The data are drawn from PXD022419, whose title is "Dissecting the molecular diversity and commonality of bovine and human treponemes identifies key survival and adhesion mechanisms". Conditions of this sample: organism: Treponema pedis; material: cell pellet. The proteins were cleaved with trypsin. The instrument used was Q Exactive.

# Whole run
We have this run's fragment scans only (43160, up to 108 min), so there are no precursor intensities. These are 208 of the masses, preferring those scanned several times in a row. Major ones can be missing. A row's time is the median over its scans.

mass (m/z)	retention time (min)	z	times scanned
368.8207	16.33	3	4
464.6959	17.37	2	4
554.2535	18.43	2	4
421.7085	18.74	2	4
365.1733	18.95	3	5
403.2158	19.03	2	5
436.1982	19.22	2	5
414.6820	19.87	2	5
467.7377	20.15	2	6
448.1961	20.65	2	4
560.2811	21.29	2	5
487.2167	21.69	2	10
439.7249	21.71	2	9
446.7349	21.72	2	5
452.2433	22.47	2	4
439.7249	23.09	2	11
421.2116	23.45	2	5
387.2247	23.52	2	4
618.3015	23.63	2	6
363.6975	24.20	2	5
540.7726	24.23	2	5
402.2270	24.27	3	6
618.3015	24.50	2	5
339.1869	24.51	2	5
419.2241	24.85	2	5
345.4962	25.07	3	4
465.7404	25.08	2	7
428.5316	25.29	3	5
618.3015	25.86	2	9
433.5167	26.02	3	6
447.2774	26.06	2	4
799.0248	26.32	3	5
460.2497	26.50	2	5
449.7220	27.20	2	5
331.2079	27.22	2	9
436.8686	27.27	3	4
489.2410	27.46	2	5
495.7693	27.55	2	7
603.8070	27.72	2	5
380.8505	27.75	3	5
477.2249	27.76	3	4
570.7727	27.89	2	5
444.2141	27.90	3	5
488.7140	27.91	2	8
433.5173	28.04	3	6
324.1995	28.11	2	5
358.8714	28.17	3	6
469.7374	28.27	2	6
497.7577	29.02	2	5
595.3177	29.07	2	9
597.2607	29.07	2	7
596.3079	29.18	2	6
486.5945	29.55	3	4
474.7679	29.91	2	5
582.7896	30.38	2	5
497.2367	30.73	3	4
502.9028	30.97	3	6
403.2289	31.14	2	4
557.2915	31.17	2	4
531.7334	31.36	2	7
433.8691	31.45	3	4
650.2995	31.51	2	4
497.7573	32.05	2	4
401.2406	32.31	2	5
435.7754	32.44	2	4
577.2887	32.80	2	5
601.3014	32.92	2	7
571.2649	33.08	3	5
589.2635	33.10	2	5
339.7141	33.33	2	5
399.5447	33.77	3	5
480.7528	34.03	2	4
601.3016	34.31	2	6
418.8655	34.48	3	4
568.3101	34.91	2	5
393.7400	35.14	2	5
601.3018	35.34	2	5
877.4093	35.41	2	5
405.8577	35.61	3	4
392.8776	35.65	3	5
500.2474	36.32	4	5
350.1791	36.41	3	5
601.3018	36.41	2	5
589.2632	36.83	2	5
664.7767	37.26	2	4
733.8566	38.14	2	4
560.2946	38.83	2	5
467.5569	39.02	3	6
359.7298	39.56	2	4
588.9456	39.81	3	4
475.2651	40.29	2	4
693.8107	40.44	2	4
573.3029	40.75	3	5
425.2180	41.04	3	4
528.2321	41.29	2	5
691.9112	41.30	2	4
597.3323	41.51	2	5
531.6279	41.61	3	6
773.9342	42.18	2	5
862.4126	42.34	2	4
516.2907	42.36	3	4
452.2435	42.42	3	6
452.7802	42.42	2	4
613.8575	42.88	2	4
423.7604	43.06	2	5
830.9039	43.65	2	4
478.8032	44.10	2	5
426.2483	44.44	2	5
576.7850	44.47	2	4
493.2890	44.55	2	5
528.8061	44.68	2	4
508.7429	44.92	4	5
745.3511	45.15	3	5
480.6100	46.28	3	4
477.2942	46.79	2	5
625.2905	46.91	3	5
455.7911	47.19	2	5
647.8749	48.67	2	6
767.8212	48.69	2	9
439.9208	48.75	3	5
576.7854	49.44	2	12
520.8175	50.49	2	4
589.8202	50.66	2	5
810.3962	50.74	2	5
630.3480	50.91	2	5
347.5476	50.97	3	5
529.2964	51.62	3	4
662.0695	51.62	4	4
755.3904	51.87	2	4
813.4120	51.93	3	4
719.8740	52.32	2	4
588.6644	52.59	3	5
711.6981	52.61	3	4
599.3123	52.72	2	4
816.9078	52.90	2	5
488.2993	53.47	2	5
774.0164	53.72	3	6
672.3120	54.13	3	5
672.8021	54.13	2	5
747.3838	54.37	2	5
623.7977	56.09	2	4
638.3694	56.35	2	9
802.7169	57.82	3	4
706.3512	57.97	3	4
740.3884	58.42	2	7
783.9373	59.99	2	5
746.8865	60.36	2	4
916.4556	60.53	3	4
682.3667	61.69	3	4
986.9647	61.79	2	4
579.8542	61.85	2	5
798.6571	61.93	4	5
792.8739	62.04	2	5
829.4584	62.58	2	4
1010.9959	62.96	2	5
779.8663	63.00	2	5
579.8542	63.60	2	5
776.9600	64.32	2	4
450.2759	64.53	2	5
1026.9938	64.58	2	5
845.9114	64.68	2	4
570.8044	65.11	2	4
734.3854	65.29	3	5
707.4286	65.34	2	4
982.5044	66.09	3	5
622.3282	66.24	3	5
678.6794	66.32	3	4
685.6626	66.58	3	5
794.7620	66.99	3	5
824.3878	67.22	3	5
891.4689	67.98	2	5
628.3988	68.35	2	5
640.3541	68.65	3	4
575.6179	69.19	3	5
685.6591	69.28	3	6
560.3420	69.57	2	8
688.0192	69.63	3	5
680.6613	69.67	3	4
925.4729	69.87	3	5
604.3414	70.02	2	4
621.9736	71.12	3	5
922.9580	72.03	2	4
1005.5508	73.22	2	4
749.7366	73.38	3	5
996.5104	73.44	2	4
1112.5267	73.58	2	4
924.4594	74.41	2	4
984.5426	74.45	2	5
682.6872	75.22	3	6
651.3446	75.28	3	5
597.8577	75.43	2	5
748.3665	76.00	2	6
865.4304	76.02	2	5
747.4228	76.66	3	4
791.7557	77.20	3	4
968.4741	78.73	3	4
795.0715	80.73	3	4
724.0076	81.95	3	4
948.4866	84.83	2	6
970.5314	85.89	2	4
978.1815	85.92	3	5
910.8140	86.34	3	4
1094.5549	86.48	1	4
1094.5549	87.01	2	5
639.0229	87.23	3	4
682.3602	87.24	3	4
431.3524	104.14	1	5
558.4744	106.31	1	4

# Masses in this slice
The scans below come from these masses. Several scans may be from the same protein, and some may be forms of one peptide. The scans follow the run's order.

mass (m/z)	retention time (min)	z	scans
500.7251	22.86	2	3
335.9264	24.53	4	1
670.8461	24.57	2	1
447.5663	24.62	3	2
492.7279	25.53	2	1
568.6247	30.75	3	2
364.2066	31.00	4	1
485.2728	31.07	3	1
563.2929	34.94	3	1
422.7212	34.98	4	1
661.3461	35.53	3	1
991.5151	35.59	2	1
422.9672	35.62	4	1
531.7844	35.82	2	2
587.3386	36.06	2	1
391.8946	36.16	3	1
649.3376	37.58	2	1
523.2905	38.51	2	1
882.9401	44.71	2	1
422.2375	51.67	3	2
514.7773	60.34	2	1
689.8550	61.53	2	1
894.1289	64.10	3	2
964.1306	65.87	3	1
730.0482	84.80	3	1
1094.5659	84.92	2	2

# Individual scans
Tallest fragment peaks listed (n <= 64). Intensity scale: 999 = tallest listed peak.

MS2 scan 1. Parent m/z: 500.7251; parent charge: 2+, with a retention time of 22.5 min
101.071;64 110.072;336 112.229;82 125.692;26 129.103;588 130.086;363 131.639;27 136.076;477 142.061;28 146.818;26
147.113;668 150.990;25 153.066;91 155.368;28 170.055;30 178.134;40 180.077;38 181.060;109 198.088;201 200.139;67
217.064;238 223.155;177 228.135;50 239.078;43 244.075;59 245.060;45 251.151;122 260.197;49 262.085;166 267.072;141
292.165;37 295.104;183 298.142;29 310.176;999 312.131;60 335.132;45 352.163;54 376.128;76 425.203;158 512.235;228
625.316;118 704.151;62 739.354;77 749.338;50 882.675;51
Peptide: M(ox)NNLSDYK, probability 99%
Marked peaks:
310.176 → y2
147.113 → y1
129.103 → y1-H2O
136.076 → imm(Y)
130.086 → y1-NH3
512.235 → y4
198.088 → b2-CH4SO
262.085 → b2
425.203 → y3
625.316 → y5
739.354 → y6
376.128 → b3
200.139 → int(NL-CO)
312.131 → b3-CH4SO
244.075 → b2-H2O
228.135 → int(NL)
245.060 → b2-NH3
292.165 → y2-H2O

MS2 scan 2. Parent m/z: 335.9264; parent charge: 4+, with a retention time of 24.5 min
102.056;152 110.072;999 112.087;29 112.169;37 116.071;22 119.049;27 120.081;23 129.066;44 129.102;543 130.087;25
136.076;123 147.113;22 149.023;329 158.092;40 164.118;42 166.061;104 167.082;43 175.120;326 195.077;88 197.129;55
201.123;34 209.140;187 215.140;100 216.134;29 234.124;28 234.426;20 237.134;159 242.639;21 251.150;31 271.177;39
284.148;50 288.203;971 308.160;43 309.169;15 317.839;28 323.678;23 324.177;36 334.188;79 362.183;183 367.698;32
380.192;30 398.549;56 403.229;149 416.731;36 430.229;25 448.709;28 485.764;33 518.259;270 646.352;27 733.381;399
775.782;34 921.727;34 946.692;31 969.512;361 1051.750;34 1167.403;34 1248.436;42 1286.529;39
Peptide: EEIHVSKDDIR, probability 99%
Marked peaks:
110.072 → imm(H)
288.203 → y2
733.381 → y6
969.512 → y8
175.120 → y1
518.259 → y4
209.140 → int(HV-CO)
362.183 → int(EIH-H2O)
237.134 → int(HV)
102.056 → a1
403.229 → y3
158.092 → y1-NH3
271.177 → y2-NH3
416.731 → y7 2+
251.150 → int(IH)
380.192 → int(EIH)
112.087 → imm(R-NH3)
216.134 → int(SK)
646.352 → y5
430.229 → int(VSKD)
323.678 → y5 2+

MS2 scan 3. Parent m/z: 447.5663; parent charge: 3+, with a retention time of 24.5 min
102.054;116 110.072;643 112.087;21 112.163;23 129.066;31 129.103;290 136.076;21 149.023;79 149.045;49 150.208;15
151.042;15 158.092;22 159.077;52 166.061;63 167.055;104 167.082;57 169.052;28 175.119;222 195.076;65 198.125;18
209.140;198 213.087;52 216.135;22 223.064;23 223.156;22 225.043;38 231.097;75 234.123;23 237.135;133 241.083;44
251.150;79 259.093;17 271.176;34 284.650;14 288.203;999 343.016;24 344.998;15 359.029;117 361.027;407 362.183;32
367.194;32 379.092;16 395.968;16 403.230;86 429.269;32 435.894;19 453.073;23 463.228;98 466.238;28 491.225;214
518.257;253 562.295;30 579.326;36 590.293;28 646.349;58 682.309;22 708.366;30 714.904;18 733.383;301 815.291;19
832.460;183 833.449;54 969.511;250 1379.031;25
The same neutral mass as scan 2, at another charge and at about the same time. Shared peaks include scan 2's y1, y2, y3, y4, y5, y6 and y8.
Peptide: EEIHVSKDDIR, probability 99%
Marked peaks:
288.203 → y2
110.072 → imm(H)
733.383 → y6
518.257 → y4
969.511 → y8
175.119 → y1
491.225 → b4-H2O
209.140 → int(HV-CO)
832.460 → y7
237.135 → int(HV)
102.054 → a1
403.230 → y3
251.150 → int(IH)
231.097 → a2
646.349 → y5
241.083 → b2-H2O
271.176 → y2-NH3
367.194 → y6 2+
590.293 → b5-H2O
223.156 → int(IH-CO)
216.135 → int(SK)
158.092 → y1-NH3
112.087 → imm(R-NH3)
198.125 → int(SK-H2O)
259.093 → b2

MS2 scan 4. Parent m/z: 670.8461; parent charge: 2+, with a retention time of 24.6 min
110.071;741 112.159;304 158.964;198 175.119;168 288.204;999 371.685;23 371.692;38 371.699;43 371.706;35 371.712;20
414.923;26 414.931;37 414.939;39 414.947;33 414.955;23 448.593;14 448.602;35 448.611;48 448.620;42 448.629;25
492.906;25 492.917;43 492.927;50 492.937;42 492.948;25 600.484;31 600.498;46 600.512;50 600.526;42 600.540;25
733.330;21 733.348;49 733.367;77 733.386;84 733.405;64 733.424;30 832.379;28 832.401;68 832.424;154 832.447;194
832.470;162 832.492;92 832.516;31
Same neutral mass as scan 3, in a different charge state and at about the same time. The peaks in common include that scan's y1, y2, y6 and y7.
Peptide: EEIHVSKDDIR, probability 90%
Marked peaks:
288.204 → y2
110.071 → imm(H)
832.447 → y7
175.119 → y1
733.386 → y6

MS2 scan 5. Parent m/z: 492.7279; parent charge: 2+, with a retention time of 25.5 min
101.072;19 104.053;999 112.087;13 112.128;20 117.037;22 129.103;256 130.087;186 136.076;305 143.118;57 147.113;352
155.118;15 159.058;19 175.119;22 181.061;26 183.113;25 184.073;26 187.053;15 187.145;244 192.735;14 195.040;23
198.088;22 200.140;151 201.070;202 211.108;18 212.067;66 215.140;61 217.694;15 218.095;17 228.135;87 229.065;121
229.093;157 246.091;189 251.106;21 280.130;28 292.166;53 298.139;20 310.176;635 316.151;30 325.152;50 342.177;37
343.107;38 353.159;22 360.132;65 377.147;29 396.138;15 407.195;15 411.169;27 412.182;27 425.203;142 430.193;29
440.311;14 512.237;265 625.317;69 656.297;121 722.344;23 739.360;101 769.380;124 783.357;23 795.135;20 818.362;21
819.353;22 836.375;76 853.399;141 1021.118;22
Against scan 1, this peptide measures about 15.99 Da lighter. Shared peaks include scan 1's y1, y2, y3, y4, y5 and y6. Moved by the same mass: scan 1's b2 to 246.091, b3 to 360.132.
Peptide: MNNLSDYK, probability 99%
Marked peaks:
104.053 → imm(M)
310.176 → y2
147.113 → y1
136.076 → imm(Y)
512.237 → y4
129.103 → y1-H2O
246.091 → b2
130.087 → y1-NH3
229.093 → int(NN)
200.140 → int(NL-CO)
425.203 → y3
853.399 → y7
229.065 → b2-NH3
739.360 → y6
228.135 → int(NL)
836.375 → y7-NH3
625.317 → y5
360.132 → b3
292.166 → y2-H2O
343.107 → b3-NH3
342.177 → int(NNL)
316.151 → int(LSD)
430.193 → int(NLSD)
722.344 → y6-NH3
298.139 → int(LSD-H2O)
218.095 → a2
407.195 → y3-H2O

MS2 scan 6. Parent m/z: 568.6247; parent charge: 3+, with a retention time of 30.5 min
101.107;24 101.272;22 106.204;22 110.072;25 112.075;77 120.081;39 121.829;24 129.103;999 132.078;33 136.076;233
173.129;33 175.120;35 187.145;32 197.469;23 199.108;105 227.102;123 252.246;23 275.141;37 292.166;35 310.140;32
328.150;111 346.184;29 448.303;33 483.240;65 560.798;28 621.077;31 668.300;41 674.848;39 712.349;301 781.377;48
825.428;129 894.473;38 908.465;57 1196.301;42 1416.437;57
Peptide: YKPETLM(ox)IGATHNGR, probability 98%
Marked peaks:
712.349 → y7
136.076 → imm(Y)
825.428 → y8
328.150 → int(PET)
483.240 → y4
908.465 → y9-CH4SO
275.141 → b2-NH3
292.166 → b2
175.120 → y1
310.140 → int(PET-H2O)
346.184 → y3
560.798 → b10 2+
110.072 → imm(H)
101.107 → imm(K)

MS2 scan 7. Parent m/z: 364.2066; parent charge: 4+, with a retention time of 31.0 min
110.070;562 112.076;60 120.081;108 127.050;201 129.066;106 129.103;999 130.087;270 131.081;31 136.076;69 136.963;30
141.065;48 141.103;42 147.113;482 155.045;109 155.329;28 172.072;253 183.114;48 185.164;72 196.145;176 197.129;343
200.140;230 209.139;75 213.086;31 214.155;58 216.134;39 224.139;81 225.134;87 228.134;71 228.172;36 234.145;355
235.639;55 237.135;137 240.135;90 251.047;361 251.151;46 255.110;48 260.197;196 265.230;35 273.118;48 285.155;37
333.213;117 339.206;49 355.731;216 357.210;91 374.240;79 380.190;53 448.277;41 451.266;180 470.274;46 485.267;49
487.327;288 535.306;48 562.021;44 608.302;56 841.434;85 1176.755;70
Peptide: TGNIVKEEIHVSK, probability 99%
Marked peaks:
129.103 → y1-H2O
110.070 → imm(H)
147.113 → y1
234.145 → y2
130.087 → y1-NH3
333.213 → y3
357.210 → int(VKE)
841.434 → y7
235.639 → y4 2+
380.190 → int(EIH)
485.267 → b5
273.118 → b3
141.065 → b2-H2O
255.110 → b3-H2O
470.274 → y4
216.134 → y2-H2O
285.155 → int(GNI)
131.081 → a2

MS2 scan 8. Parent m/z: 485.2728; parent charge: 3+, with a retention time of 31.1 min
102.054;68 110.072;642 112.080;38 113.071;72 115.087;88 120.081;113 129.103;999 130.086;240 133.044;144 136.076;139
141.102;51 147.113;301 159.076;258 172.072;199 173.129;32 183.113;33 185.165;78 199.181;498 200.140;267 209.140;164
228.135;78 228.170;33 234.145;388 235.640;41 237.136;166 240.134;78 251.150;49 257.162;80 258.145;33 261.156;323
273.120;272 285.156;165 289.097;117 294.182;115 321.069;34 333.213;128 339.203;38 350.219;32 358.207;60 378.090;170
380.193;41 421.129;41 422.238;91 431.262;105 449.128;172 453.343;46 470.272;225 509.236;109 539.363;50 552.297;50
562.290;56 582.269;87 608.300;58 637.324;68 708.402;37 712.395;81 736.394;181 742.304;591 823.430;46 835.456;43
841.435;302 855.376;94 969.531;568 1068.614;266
The same neutral mass as scan 7, at another charge and at about the same time. Shared peaks include that scan's b3, y1, y2, y3, y4, y4 2+ and y7.
Peptide: TGNIVKEEIHVSK, probability 99%
Marked peaks:
129.103 → y1-H2O
110.072 → imm(H)
969.531 → y8
234.145 → y2
841.435 → y7
147.113 → y1
273.120 → b3
1068.614 → y9
159.076 → b2
130.086 → y1-NH3
470.272 → y4
285.156 → int(GNI)
333.213 → y3
509.236 → int(EEIH)
712.395 → y6
102.054 → imm(E)
552.297 → b10-H2O 2+
823.430 → y7-H2O
235.640 → y4 2+
380.193 → int(EIH)
350.219 → int(IHV)

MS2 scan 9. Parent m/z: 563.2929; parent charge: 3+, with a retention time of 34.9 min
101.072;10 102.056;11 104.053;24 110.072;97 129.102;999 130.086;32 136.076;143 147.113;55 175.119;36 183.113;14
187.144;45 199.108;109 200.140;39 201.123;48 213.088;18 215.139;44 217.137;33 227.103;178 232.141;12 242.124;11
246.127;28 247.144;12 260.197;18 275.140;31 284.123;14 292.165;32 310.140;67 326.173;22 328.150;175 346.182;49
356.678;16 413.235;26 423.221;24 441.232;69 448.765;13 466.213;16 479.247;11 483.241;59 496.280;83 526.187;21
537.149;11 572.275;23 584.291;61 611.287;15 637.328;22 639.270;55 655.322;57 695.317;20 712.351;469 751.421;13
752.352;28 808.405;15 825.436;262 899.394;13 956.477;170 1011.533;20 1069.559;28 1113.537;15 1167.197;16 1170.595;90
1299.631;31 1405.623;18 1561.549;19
Against scan 6, this peptide measures about 16.00 Da lighter. Recurring here: scan 6's b2, y1, y3, y4, y7 and y8.
Peptide: YKPETLMIGATHNGR, probability 98%
Marked peaks:
712.351 → y7
825.436 → y8
227.103 → int(PE)
328.150 → int(PET)
956.477 → y9
136.076 → imm(Y)
199.108 → int(PE-CO)
110.072 → imm(H)
1170.595 → y11
441.232 → int(PETL)
310.140 → int(PET-H2O)
584.291 → y5
483.241 → y4
655.322 → y6
346.182 → y3
187.144 → int(TL-CO)
215.139 → int(TL)
175.119 → y1
292.165 → b2
275.140 → b2-NH3
1299.631 → y12
1069.559 → y10
104.053 → imm(M)
423.221 → b7-H2O 2+
572.275 → int(PETLM)
637.328 → y6-H2O
695.317 → y7-NH3
466.213 → y4-NH3
356.678 → y7 2+
808.405 → y8-NH3
232.141 → y2
102.056 → imm(E)
242.124 → y4 2+

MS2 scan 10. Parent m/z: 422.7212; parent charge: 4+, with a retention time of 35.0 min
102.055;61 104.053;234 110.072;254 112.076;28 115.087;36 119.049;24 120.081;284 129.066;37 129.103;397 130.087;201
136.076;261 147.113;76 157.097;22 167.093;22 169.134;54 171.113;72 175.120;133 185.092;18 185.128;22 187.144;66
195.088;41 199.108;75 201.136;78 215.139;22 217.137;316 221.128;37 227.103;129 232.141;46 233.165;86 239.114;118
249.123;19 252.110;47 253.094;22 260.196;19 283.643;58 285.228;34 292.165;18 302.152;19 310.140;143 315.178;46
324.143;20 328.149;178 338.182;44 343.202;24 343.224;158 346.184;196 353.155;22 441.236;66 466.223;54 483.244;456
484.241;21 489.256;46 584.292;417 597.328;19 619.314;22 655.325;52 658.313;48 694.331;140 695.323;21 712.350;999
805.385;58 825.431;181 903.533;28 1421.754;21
The same neutral mass as scan 9, at another charge and at about the same time. The peaks in common include that scan's y1, y2, y3, y4, y5, y6, y7 and y8.
Peptide: YKPETLMIGATHNGR, probability 98%
Marked peaks:
712.350 → y7
483.244 → y4
584.292 → y5
136.076 → imm(Y)
110.072 → imm(H)
104.053 → imm(M)
346.184 → y3
825.431 → y8
328.149 → int(PET)
310.140 → int(PET-H2O)
694.331 → y7-H2O
175.120 → y1
227.103 → int(PE)
239.114 → int(TH)
199.108 → int(PE-CO)
171.113 → int(IG)
187.144 → int(TL-CO)
441.236 → int(PETL)
102.055 → imm(E)
283.643 → y5-H2O 2+
655.325 → y6
252.110 → int(HN)
232.141 → y2
129.066 → int(GA)
619.314 → b5
353.155 → int(THN)
215.139 → int(TL)
695.323 → y7-NH3
302.152 → int(MIG)
292.165 → b2

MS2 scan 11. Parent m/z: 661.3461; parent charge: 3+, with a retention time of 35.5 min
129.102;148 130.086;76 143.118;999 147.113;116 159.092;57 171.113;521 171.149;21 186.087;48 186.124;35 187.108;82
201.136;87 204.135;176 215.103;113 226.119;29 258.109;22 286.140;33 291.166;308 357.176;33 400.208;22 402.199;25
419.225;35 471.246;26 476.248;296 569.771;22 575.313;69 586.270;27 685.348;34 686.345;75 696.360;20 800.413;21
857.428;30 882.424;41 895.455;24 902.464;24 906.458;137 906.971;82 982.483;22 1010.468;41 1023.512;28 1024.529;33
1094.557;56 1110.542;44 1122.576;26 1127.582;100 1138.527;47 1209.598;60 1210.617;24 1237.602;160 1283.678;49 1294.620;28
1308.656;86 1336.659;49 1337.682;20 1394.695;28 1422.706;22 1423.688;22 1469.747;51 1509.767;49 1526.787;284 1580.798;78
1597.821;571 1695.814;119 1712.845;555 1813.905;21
Peptide: AVVDAGWRPQAQQVGQSGK, probability 99%
Marked peaks:
143.118 → a2
1597.821 → y15
1712.845 → y16
171.113 → b2
291.166 → y3
476.248 → y5
1526.787 → y14
204.135 → y2
129.102 → y1-H2O
906.458 → y17 2+
1695.814 → y16-NH3
147.113 → y1
215.103 → int(VD)
1127.582 → y11
187.108 → y2-NH3
1580.798 → y15-NH3
130.086 → y1-NH3
686.345 → y7-NH3
575.313 → y6
159.092 → imm(W)
1469.747 → y13
1509.767 → y14-NH3
1283.678 → y12
186.087 → int(GQ)
1110.542 → y11-NH3
186.124 → y2-H2O
419.225 → y4
286.140 → int(VDA)
226.119 → int(PQ)
471.246 → int(AGWR)
402.199 → y4-NH3
902.464 → y9
400.208 → int(GWR)

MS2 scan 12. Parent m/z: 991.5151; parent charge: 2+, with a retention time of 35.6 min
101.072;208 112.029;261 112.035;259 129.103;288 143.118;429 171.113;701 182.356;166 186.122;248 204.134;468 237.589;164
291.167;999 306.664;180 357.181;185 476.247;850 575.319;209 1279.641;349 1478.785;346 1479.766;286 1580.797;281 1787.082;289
Same neutral mass as scan 11, in a different charge state and at about the same time. Shared peaks include that scan's b2, y2, y3, y5 and y6.
Peptide: AVVDAGWRPQAQQVGQSGK, probability 90%
Marked peaks:
291.167 → y3
476.247 → y5
171.113 → b2
204.134 → y2
143.118 → a2
129.103 → y1-H2O
1580.797 → y15-NH3
186.122 → y2-H2O
575.319 → y6
101.072 → imm(Q)

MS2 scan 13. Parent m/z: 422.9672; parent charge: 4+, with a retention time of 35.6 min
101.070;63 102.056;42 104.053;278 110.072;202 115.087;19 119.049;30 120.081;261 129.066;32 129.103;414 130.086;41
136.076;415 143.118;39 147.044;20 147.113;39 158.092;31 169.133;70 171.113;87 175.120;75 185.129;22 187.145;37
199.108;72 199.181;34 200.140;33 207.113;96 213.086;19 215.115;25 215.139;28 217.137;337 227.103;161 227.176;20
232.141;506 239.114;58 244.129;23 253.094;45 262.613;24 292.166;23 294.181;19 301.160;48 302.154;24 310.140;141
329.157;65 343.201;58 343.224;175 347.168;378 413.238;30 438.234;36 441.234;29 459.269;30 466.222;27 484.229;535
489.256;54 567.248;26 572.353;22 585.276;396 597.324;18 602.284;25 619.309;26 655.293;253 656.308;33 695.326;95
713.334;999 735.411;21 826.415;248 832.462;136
Against scan 9, the neutral mass is about 0.98 Da heavier. Shared peaks include that scan's b2, y1 and y2. Shifted by that mass: that scan's y3 to 347.168, y4 to 484.229, y5 to 585.276, y6 to 656.308, y7 to 713.334.
Peptide: YKPETLMIGATHN(deam)GR, probability 99%
Marked peaks:
713.334 → y7
484.229 → y4
232.141 → y2
136.076 → imm(Y)
585.276 → y5
347.168 → y3
104.053 → imm(M)
826.415 → y8
110.072 → imm(H)
227.103 → int(PE)
695.326 → y7-H2O
171.113 → int(IG)
175.120 → y1
199.108 → int(PE-CO)
329.157 → y3-H2O
101.070 → int(GA-CO)
239.114 → int(TH)
253.094 → int(HN(deam))
102.056 → imm(E)
143.118 → int(IG-CO)
187.145 → int(TL-CO)
656.308 → y6
129.066 → int(GA)
158.092 → y1-NH3
441.234 → int(PETL)
215.139 → int(TL)
619.309 → b5
215.115 → y2-NH3
602.284 → b5-NH3
302.154 → int(MIG)
292.166 → b2

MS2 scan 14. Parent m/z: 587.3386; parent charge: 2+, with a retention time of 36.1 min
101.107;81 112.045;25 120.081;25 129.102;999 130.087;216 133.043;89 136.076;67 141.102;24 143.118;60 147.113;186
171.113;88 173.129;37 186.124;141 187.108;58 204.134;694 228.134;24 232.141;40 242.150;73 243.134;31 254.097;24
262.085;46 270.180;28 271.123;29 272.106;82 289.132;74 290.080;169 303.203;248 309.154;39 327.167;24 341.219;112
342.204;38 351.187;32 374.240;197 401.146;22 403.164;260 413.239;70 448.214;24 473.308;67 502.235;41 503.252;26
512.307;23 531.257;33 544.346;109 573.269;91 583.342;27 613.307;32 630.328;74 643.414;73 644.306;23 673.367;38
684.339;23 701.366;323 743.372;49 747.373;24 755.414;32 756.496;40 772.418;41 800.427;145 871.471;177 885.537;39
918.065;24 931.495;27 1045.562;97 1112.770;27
Peptide: KC(cam)ELVAVAVGK, probability 99%
Marked peaks:
129.102 → y1-H2O
204.134 → y2
701.366 → b6
403.164 → int(C(cam)EL)
303.203 → y3
130.087 → y1-NH3
374.240 → y4
147.113 → y1
871.471 → b8
290.080 → int(C(cam)E)
800.427 → b7
186.124 → y2-H2O
341.219 → int(VAVA)
544.346 → y6
1045.562 → y10
133.043 → imm(C(cam))
171.113 → int(VA)
272.106 → b2-NH3
101.107 → a1
630.328 → b5
289.132 → b2
242.150 → int(AVA)
643.414 → y7
413.239 → int(ELVA)
473.308 → y5
143.118 → int(VA-CO)
187.108 → y2-NH3
262.085 → int(C(cam)E-CO)
502.235 → int(C(cam)ELV)
756.496 → y8
885.537 → y9
673.367 → a6
342.204 → int(ELV)
531.257 → b4
613.307 → b5-NH3
351.187 → b6 2+
243.134 → int(EL)
271.123 → b2-H2O
270.180 → int(VAV)
228.134 → int(AVG)
684.339 → b6-NH3
401.146 → b3-NH3

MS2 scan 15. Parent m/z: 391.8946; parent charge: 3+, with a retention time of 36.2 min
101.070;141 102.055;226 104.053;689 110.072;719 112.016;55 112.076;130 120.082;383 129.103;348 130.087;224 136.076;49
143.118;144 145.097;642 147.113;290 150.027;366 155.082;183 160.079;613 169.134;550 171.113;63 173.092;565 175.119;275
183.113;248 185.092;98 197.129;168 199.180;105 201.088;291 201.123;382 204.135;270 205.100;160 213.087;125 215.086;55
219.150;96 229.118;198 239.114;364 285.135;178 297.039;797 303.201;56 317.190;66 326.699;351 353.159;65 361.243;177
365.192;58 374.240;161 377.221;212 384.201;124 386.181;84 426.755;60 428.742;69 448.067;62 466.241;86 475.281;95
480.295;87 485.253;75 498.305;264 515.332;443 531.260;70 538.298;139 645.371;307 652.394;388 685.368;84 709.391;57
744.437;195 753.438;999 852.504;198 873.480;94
The same neutral mass as scan 14, in a different charge state and at about the same time. Shared peaks include scan 14's b4, y1, y2, y3 and y4.
Peptide: KC(cam)ELVAVAVGK, probability 90%
Marked peaks:
129.103 → y1-H2O
147.113 → y1
204.135 → y2
102.055 → imm(E)
130.087 → y1-NH3
374.240 → y4
531.260 → b4
303.201 → y3
Further peaks fit a co-eluting peptide: MTAEVFHTLK, 3+, precursor 392.88. Ions: y3 361.243, y4 498.305, y5 645.371, y6 744.437, y7 873.480

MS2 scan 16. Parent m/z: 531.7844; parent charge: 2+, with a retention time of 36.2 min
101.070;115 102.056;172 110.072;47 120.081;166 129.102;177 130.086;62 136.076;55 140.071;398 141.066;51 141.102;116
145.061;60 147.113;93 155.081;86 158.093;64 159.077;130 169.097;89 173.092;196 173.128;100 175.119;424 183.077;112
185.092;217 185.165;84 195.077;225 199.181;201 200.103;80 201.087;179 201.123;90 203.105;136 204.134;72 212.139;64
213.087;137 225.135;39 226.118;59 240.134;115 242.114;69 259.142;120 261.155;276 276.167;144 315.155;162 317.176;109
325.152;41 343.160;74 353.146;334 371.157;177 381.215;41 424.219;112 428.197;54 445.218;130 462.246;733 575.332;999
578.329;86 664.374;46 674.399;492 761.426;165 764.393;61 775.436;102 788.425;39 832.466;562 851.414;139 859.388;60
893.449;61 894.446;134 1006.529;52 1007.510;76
Peptide: ETGTVIWTR, probability 99%
Marked peaks:
575.332 → y4
462.246 → y3
832.466 → y7
674.399 → y5
175.119 → y1
371.157 → b4-H2O
102.056 → a1
276.167 → y2
213.087 → b2-H2O
203.105 → a2
159.077 → int(TG)
445.218 → y3-NH3
259.142 → y2-NH3
173.128 → int(TV-CO)
201.123 → int(TV)
158.093 → y1-NH3
141.066 → int(TG-H2O)

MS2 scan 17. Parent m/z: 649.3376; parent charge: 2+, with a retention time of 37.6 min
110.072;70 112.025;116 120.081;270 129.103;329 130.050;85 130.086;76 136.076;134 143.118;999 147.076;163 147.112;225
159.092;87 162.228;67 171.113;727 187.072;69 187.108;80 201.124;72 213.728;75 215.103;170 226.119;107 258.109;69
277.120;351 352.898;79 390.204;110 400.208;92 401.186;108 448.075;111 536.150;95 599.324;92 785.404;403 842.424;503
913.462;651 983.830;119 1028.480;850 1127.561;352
Against scan 11, this peptide measures about 684.36 Da lighter. Recurring here: that scan's b2. Shifted by that mass: scan 11's y12 to 599.324 (y5 here), y13 to 785.404 (y6 here), y14 to 842.424 (y7 here), y15 to 913.462 (y8 here), y16 to 1028.480 (y9 here).
Peptide: AVVDAGWRPQAQ, probability 98%
Marked peaks:
143.118 → a2
1028.480 → y9
171.113 → b2
913.462 → y8
842.424 → y7
785.404 → y6
1127.561 → y10
215.103 → int(VD)
147.076 → y1
226.119 → int(PQ)
599.324 → y5
400.208 → int(GWR)
159.092 → imm(W)
130.050 → y1-NH3
187.108 → int(VD-CO)
187.072 → int(DA)

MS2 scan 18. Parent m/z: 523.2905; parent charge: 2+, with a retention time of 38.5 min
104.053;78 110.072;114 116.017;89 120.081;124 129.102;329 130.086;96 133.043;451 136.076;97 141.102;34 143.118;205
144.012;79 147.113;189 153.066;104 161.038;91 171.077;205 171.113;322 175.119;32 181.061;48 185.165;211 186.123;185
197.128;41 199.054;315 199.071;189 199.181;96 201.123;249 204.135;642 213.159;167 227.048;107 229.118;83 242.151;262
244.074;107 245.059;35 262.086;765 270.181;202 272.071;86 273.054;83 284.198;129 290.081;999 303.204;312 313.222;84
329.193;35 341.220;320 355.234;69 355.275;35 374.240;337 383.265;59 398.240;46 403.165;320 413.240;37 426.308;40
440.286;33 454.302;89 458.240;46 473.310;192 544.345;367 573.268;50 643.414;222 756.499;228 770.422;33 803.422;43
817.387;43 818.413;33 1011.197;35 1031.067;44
Against scan 15, this peptide measures about 128.10 Da lighter. Recurring here: that scan's y1, y2, y3 and y4. Moved by the same mass: scan 15's b4 to 403.165 (b3 here).
Peptide: C(cam)ELVAVAVGK, probability 99%
Marked peaks:
290.081 → b2
262.086 → a2
204.135 → y2
133.043 → a1
544.345 → y6
374.240 → y4
129.102 → y1-H2O
171.113 → int(VA)
403.165 → b3
341.220 → int(VAVA)
303.204 → y3
242.151 → int(AVA)
756.499 → y8
643.414 → y7
185.165 → int(LV-CO)
143.118 → int(VA-CO)
270.181 → int(VAV)
473.310 → y5
147.113 → y1
186.123 → y2-H2O
213.159 → int(LV)
284.198 → int(LVA)
130.086 → y1-NH3
272.071 → b2-H2O
383.265 → int(LVAV)
573.268 → b5
413.240 → int(ELVA)

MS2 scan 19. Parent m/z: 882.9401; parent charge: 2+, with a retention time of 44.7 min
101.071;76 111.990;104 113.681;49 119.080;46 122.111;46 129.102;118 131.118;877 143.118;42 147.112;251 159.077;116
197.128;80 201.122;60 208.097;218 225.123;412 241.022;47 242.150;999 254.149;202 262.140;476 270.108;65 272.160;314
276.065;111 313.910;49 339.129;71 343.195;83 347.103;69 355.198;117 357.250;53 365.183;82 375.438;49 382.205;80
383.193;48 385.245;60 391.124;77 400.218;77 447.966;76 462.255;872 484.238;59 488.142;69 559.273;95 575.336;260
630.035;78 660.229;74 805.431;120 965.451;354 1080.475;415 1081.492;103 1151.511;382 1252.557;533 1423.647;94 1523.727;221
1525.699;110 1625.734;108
Peptide: LQTGLTADC(cam)TEISIDK, probability 99%
Marked peaks:
242.150 → b2
462.255 → y4
1252.557 → y11
262.140 → y2
1080.475 → y9
225.123 → b2-NH3
1151.511 → y10
965.451 → y8
272.160 → int(TGL)
575.336 → y5
147.112 → y1
1523.727 → y14
254.149 → int(TGL-H2O)
805.431 → y7
129.102 → y1-H2O
159.077 → int(TG)
276.065 → int(DC(cam))
343.195 → b3
382.205 → b4-H2O
391.124 → int(C(cam)TE)
400.218 → b4
101.071 → imm(Q)
347.103 → int(ADC(cam))
201.122 → int(IS)
383.193 → b4-NH3

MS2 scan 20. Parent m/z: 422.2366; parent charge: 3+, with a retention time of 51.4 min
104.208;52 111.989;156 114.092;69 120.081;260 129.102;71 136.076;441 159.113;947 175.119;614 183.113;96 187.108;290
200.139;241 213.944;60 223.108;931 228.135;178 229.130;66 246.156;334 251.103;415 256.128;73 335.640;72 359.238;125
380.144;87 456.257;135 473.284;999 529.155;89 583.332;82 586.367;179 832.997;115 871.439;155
Peptide: SVSYELLNIAR, probability 99%
Marked peaks:
473.284 → y4
159.113 → a2
223.108 → int(SY-CO)
175.119 → y1
136.076 → imm(Y)
251.103 → int(SY)
246.156 → y2
187.108 → b2
200.139 → int(LN-CO)
586.367 → y5
228.135 → int(LN)
456.257 → y4-NH3
359.238 → y3
380.144 → int(SYE)
256.128 → b3-H2O
229.130 → y2-NH3

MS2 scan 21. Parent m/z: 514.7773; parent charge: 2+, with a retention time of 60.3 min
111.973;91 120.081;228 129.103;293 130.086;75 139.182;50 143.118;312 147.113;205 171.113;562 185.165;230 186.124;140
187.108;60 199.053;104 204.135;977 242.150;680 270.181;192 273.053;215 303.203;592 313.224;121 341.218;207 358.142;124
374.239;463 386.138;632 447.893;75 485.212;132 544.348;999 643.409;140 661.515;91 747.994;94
Against scan 18, the neutral mass is about 17.03 Da lighter. Recurring here: that scan's y1, y2, y3, y4, y6 and y7. Shifted by that mass: scan 18's b2 to 273.053, b3 to 386.138.
Peptide: C(pyrocam)ELVAVAVGK, probability 75%
Marked peaks:
544.348 → y6
204.135 → y2
242.150 → int(AVA)
386.138 → b3
303.203 → y3
171.113 → int(VA)
374.239 → y4
143.118 → int(VA-CO)
129.103 → y1-H2O
273.053 → b2
341.218 → int(VAVA)
147.113 → y1
270.181 → int(VAV)
186.124 → y2-H2O
643.409 → y7
358.142 → a3
130.086 → y1-NH3
187.108 → y2-NH3

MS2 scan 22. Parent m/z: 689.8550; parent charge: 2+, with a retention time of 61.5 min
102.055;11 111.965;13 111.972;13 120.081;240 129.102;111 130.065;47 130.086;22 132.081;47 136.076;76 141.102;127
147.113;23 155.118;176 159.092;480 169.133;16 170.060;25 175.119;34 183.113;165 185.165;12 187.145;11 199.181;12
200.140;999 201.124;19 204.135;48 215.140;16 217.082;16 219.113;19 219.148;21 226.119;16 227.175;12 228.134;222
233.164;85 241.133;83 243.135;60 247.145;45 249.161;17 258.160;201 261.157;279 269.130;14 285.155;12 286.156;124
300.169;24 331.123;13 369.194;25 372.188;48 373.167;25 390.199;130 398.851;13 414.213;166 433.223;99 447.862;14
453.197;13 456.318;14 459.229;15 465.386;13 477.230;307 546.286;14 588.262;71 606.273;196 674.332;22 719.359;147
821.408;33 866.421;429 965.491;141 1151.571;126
Peptide: NIWVFIESEGGK, probability 99%
Marked peaks:
200.140 → a2
159.092 → imm(W)
866.421 → y8
477.230 → y5
261.157 → y3
120.081 → imm(F)
228.134 → b2
258.160 → int(WV-CO)
606.273 → y6
414.213 → b3
719.359 → y7
965.491 → y9
390.199 → y4
1151.571 → y10
286.156 → int(WV)
129.102 → y1-H2O
433.223 → int(WVF)
588.262 → y6-H2O
243.135 → int(IE)
372.188 → y4-H2O
204.135 → y2
247.145 → int(VF)
373.167 → y4-NH3
300.169 → int(IW)
147.113 → y1
130.086 → y1-NH3
219.148 → int(VF-CO)
217.082 → int(ES)
215.140 → int(IE-CO)
331.123 → int(SEGG)
102.055 → imm(E)

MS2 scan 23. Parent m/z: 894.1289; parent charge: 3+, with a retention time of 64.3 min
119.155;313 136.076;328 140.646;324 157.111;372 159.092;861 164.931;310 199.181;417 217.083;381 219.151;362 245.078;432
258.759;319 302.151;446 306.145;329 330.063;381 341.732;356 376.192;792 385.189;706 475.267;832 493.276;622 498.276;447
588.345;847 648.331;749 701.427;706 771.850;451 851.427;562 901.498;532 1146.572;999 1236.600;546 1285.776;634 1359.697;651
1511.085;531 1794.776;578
Peptide: IIEHVEEITDGVSLDEAEIIVSGGR, probability 90%
Marked peaks:
588.345 → y6
475.267 → y5
376.192 → y4
701.427 → y7
493.276 → b4
1236.600 → b11
901.498 → y9
199.181 → a2

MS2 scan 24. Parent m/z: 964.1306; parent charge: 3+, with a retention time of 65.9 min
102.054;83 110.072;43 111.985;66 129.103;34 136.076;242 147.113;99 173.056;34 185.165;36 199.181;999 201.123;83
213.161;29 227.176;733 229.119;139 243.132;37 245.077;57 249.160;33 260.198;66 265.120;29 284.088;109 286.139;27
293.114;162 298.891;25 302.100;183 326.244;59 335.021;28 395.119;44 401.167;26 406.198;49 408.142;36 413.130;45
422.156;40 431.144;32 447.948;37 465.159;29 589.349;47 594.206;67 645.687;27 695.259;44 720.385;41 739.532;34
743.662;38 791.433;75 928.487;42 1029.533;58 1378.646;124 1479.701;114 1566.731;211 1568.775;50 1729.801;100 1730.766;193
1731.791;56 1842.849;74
Peptide: IIVEGDEYEIYSTDAYTHAMSELIK, probability 99%
Marked peaks:
199.181 → a2
227.176 → b2
136.076 → imm(Y)
1566.731 → y14
293.114 → int(EY)
229.119 → int(VE)
1378.646 → y12
1479.701 → y13
1729.801 → y15
147.113 → y1
102.054 → imm(E)
201.123 → int(VE-CO)
791.433 → y7
1842.849 → y16
260.198 → y2
326.244 → b3
1029.533 → y9
245.077 → int(DE)
406.198 → int(YEI)
589.349 → y5
110.072 → imm(H)
928.487 → y8
720.385 → y6
422.156 → int(EYE)
243.132 → int(EI)
185.165 → int(IV-CO)
129.103 → y1-H2O
173.056 → int(GD)
213.161 → int(IV)
465.159 → int(GDEY)
286.139 → int(VEG)
401.167 → int(VEGD)

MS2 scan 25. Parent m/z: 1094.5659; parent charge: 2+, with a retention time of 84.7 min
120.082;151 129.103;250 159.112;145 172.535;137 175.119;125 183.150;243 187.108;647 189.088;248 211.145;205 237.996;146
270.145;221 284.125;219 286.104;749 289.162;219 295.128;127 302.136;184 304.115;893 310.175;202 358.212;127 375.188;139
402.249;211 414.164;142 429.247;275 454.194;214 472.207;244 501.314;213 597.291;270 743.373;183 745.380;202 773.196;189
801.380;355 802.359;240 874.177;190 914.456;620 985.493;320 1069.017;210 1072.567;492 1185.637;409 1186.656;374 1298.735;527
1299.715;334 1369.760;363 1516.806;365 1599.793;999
Peptide: GVGSQENFALIEELAEVLGGR, probability 90%
Marked peaks:
1298.735 → y12
1072.567 → y10
1185.637 → y11
1369.760 → y13
129.103 → a2
289.162 → y3
501.314 → y5
402.249 → y4
120.082 → imm(F)
175.119 → y1

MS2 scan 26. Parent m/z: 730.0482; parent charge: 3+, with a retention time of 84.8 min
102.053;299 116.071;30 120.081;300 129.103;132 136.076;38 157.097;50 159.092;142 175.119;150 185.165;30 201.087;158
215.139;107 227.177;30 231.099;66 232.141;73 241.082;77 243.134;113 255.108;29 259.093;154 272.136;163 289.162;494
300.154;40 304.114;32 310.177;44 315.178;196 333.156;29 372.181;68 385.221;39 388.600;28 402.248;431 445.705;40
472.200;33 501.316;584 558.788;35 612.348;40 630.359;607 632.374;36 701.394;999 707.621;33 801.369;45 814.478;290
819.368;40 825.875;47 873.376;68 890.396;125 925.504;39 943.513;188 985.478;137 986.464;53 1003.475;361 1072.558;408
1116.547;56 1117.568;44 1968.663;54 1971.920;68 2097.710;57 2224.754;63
Same neutral mass as scan 25, in a different charge state and at about the same time. Shared peaks include that scan's y1, y3, y4, y5 and y10.
Peptide: GVGSQENFALIEELAEVLGGR, probability 99%
Marked peaks:
701.394 → y7
630.359 → y6
501.316 → y5
289.162 → y3
402.248 → y4
1072.558 → y10
1003.475 → b10
120.081 → imm(F)
814.478 → y8
943.513 → y9
272.136 → y3-NH3
201.087 → int(AE)
259.093 → int(EE)
175.119 → y1
985.478 → b10-H2O
129.103 → a2
890.396 → b9
243.134 → int(IE)
215.139 → int(IE-CO)
241.082 → int(EE-H2O)
232.141 → y2
873.376 → b9-NH3
231.099 → int(EE-CO)
986.464 → b10-NH3
157.097 → b2
612.348 → y6-H2O
300.154 → int(AEV)
819.368 → b8
385.221 → y4-NH3
925.504 → y9-H2O
227.177 → int(LI)
333.156 → int(NFA)

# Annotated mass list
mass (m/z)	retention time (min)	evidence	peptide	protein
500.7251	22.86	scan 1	M(ox)NNLSDYK	Electron transfer flavoprotein subunit alpha (S5ZZM0)
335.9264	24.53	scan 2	EEIHVSKDDIR	Electron transfer flavoprotein subunit alpha (S5ZZM0)
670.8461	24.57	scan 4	EEIHVSKDDIR	Electron transfer flavoprotein subunit alpha (S5ZZM0)
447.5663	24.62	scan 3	EEIHVSKDDIR	Electron transfer flavoprotein subunit alpha (S5ZZM0)
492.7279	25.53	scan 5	MNNLSDYK	Electron transfer flavoprotein subunit alpha (S5ZZM0)
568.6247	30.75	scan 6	YKPETLM(ox)IGATHNGR	Electron transfer flavoprotein subunit alpha (S5ZZM0)
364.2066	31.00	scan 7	TGNIVKEEIHVSK	Electron transfer flavoprotein subunit alpha (S5ZZM0)
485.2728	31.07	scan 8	TGNIVKEEIHVSK	Electron transfer flavoprotein subunit alpha (S5ZZM0)
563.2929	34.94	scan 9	YKPETLMIGATHNGR	Electron transfer flavoprotein subunit alpha (S5ZZM0)
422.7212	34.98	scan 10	YKPETLMIGATHNGR	Electron transfer flavoprotein subunit alpha (S5ZZM0)
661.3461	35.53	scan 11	AVVDAGWRPQAQQVGQSGK	Electron transfer flavoprotein subunit alpha (S5ZZM0)
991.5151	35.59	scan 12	AVVDAGWRPQAQQVGQSGK	Electron transfer flavoprotein subunit alpha (S5ZZM0)
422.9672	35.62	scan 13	YKPETLMIGATHN(deam)GR	Electron transfer flavoprotein subunit alpha (S5ZZM0)
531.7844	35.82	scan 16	ETGTVIWTR	Electron transfer flavoprotein subunit alpha (S5ZZM0)
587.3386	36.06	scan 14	KC(cam)ELVAVAVGK	Electron transfer flavoprotein subunit alpha (S5ZZM0)
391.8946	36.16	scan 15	KC(cam)ELVAVAVGK	Electron transfer flavoprotein subunit alpha (S5ZZM0)
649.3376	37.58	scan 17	AVVDAGWRPQAQ	Electron transfer flavoprotein subunit alpha (S5ZZM0)
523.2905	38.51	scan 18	C(cam)ELVAVAVGK	Electron transfer flavoprotein subunit alpha (S5ZZM0)
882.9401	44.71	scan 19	LQTGLTADC(cam)TEISIDK	Electron transfer flavoprotein subunit alpha (S5ZZM0)
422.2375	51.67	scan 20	SVSYELLNIAR	Electron transfer flavoprotein subunit alpha (S5ZZM0)
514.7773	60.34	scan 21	C(pyrocam)ELVAVAVGK (uncertain)	Electron transfer flavoprotein subunit alpha (S5ZZM0), if the peptide is right
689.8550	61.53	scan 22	NIWVFIESEGGK	Electron transfer flavoprotein subunit alpha (S5ZZM0)
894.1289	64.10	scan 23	IIEHVEEITDGVSLDEAEIIVSGGR	Electron transfer flavoprotein subunit alpha (S5ZZM0)
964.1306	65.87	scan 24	IIVEGDEYEIYSTDAYTHAMSELIK	Electron transfer flavoprotein subunit alpha (S5ZZM0)
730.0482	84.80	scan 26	GVGSQENFALIEELAEVLGGR	Electron transfer flavoprotein subunit alpha (S5ZZM0)
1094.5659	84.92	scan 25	GVGSQENFALIEELAEVLGGR	Electron transfer flavoprotein subunit alpha (S5ZZM0)

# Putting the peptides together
- Scans 1, 2, 3, 4, 5, 6, 7, 8, 9, 10, 11, 12, 13, 14, 15, 16, 17, 18, 19, 20, 22, 23, 24, 25 and 26: 15 peptides of Electron transfer flavoprotein subunit alpha (TPE_1253, S5ZZM0, Treponema pedis). These scans cover residues 1-20, 23-33, 40-50, 68-92, 94-108, 118-142, 180-196, 199-244 and 250-268 of its 336 residues. Scan 21 may belong here too.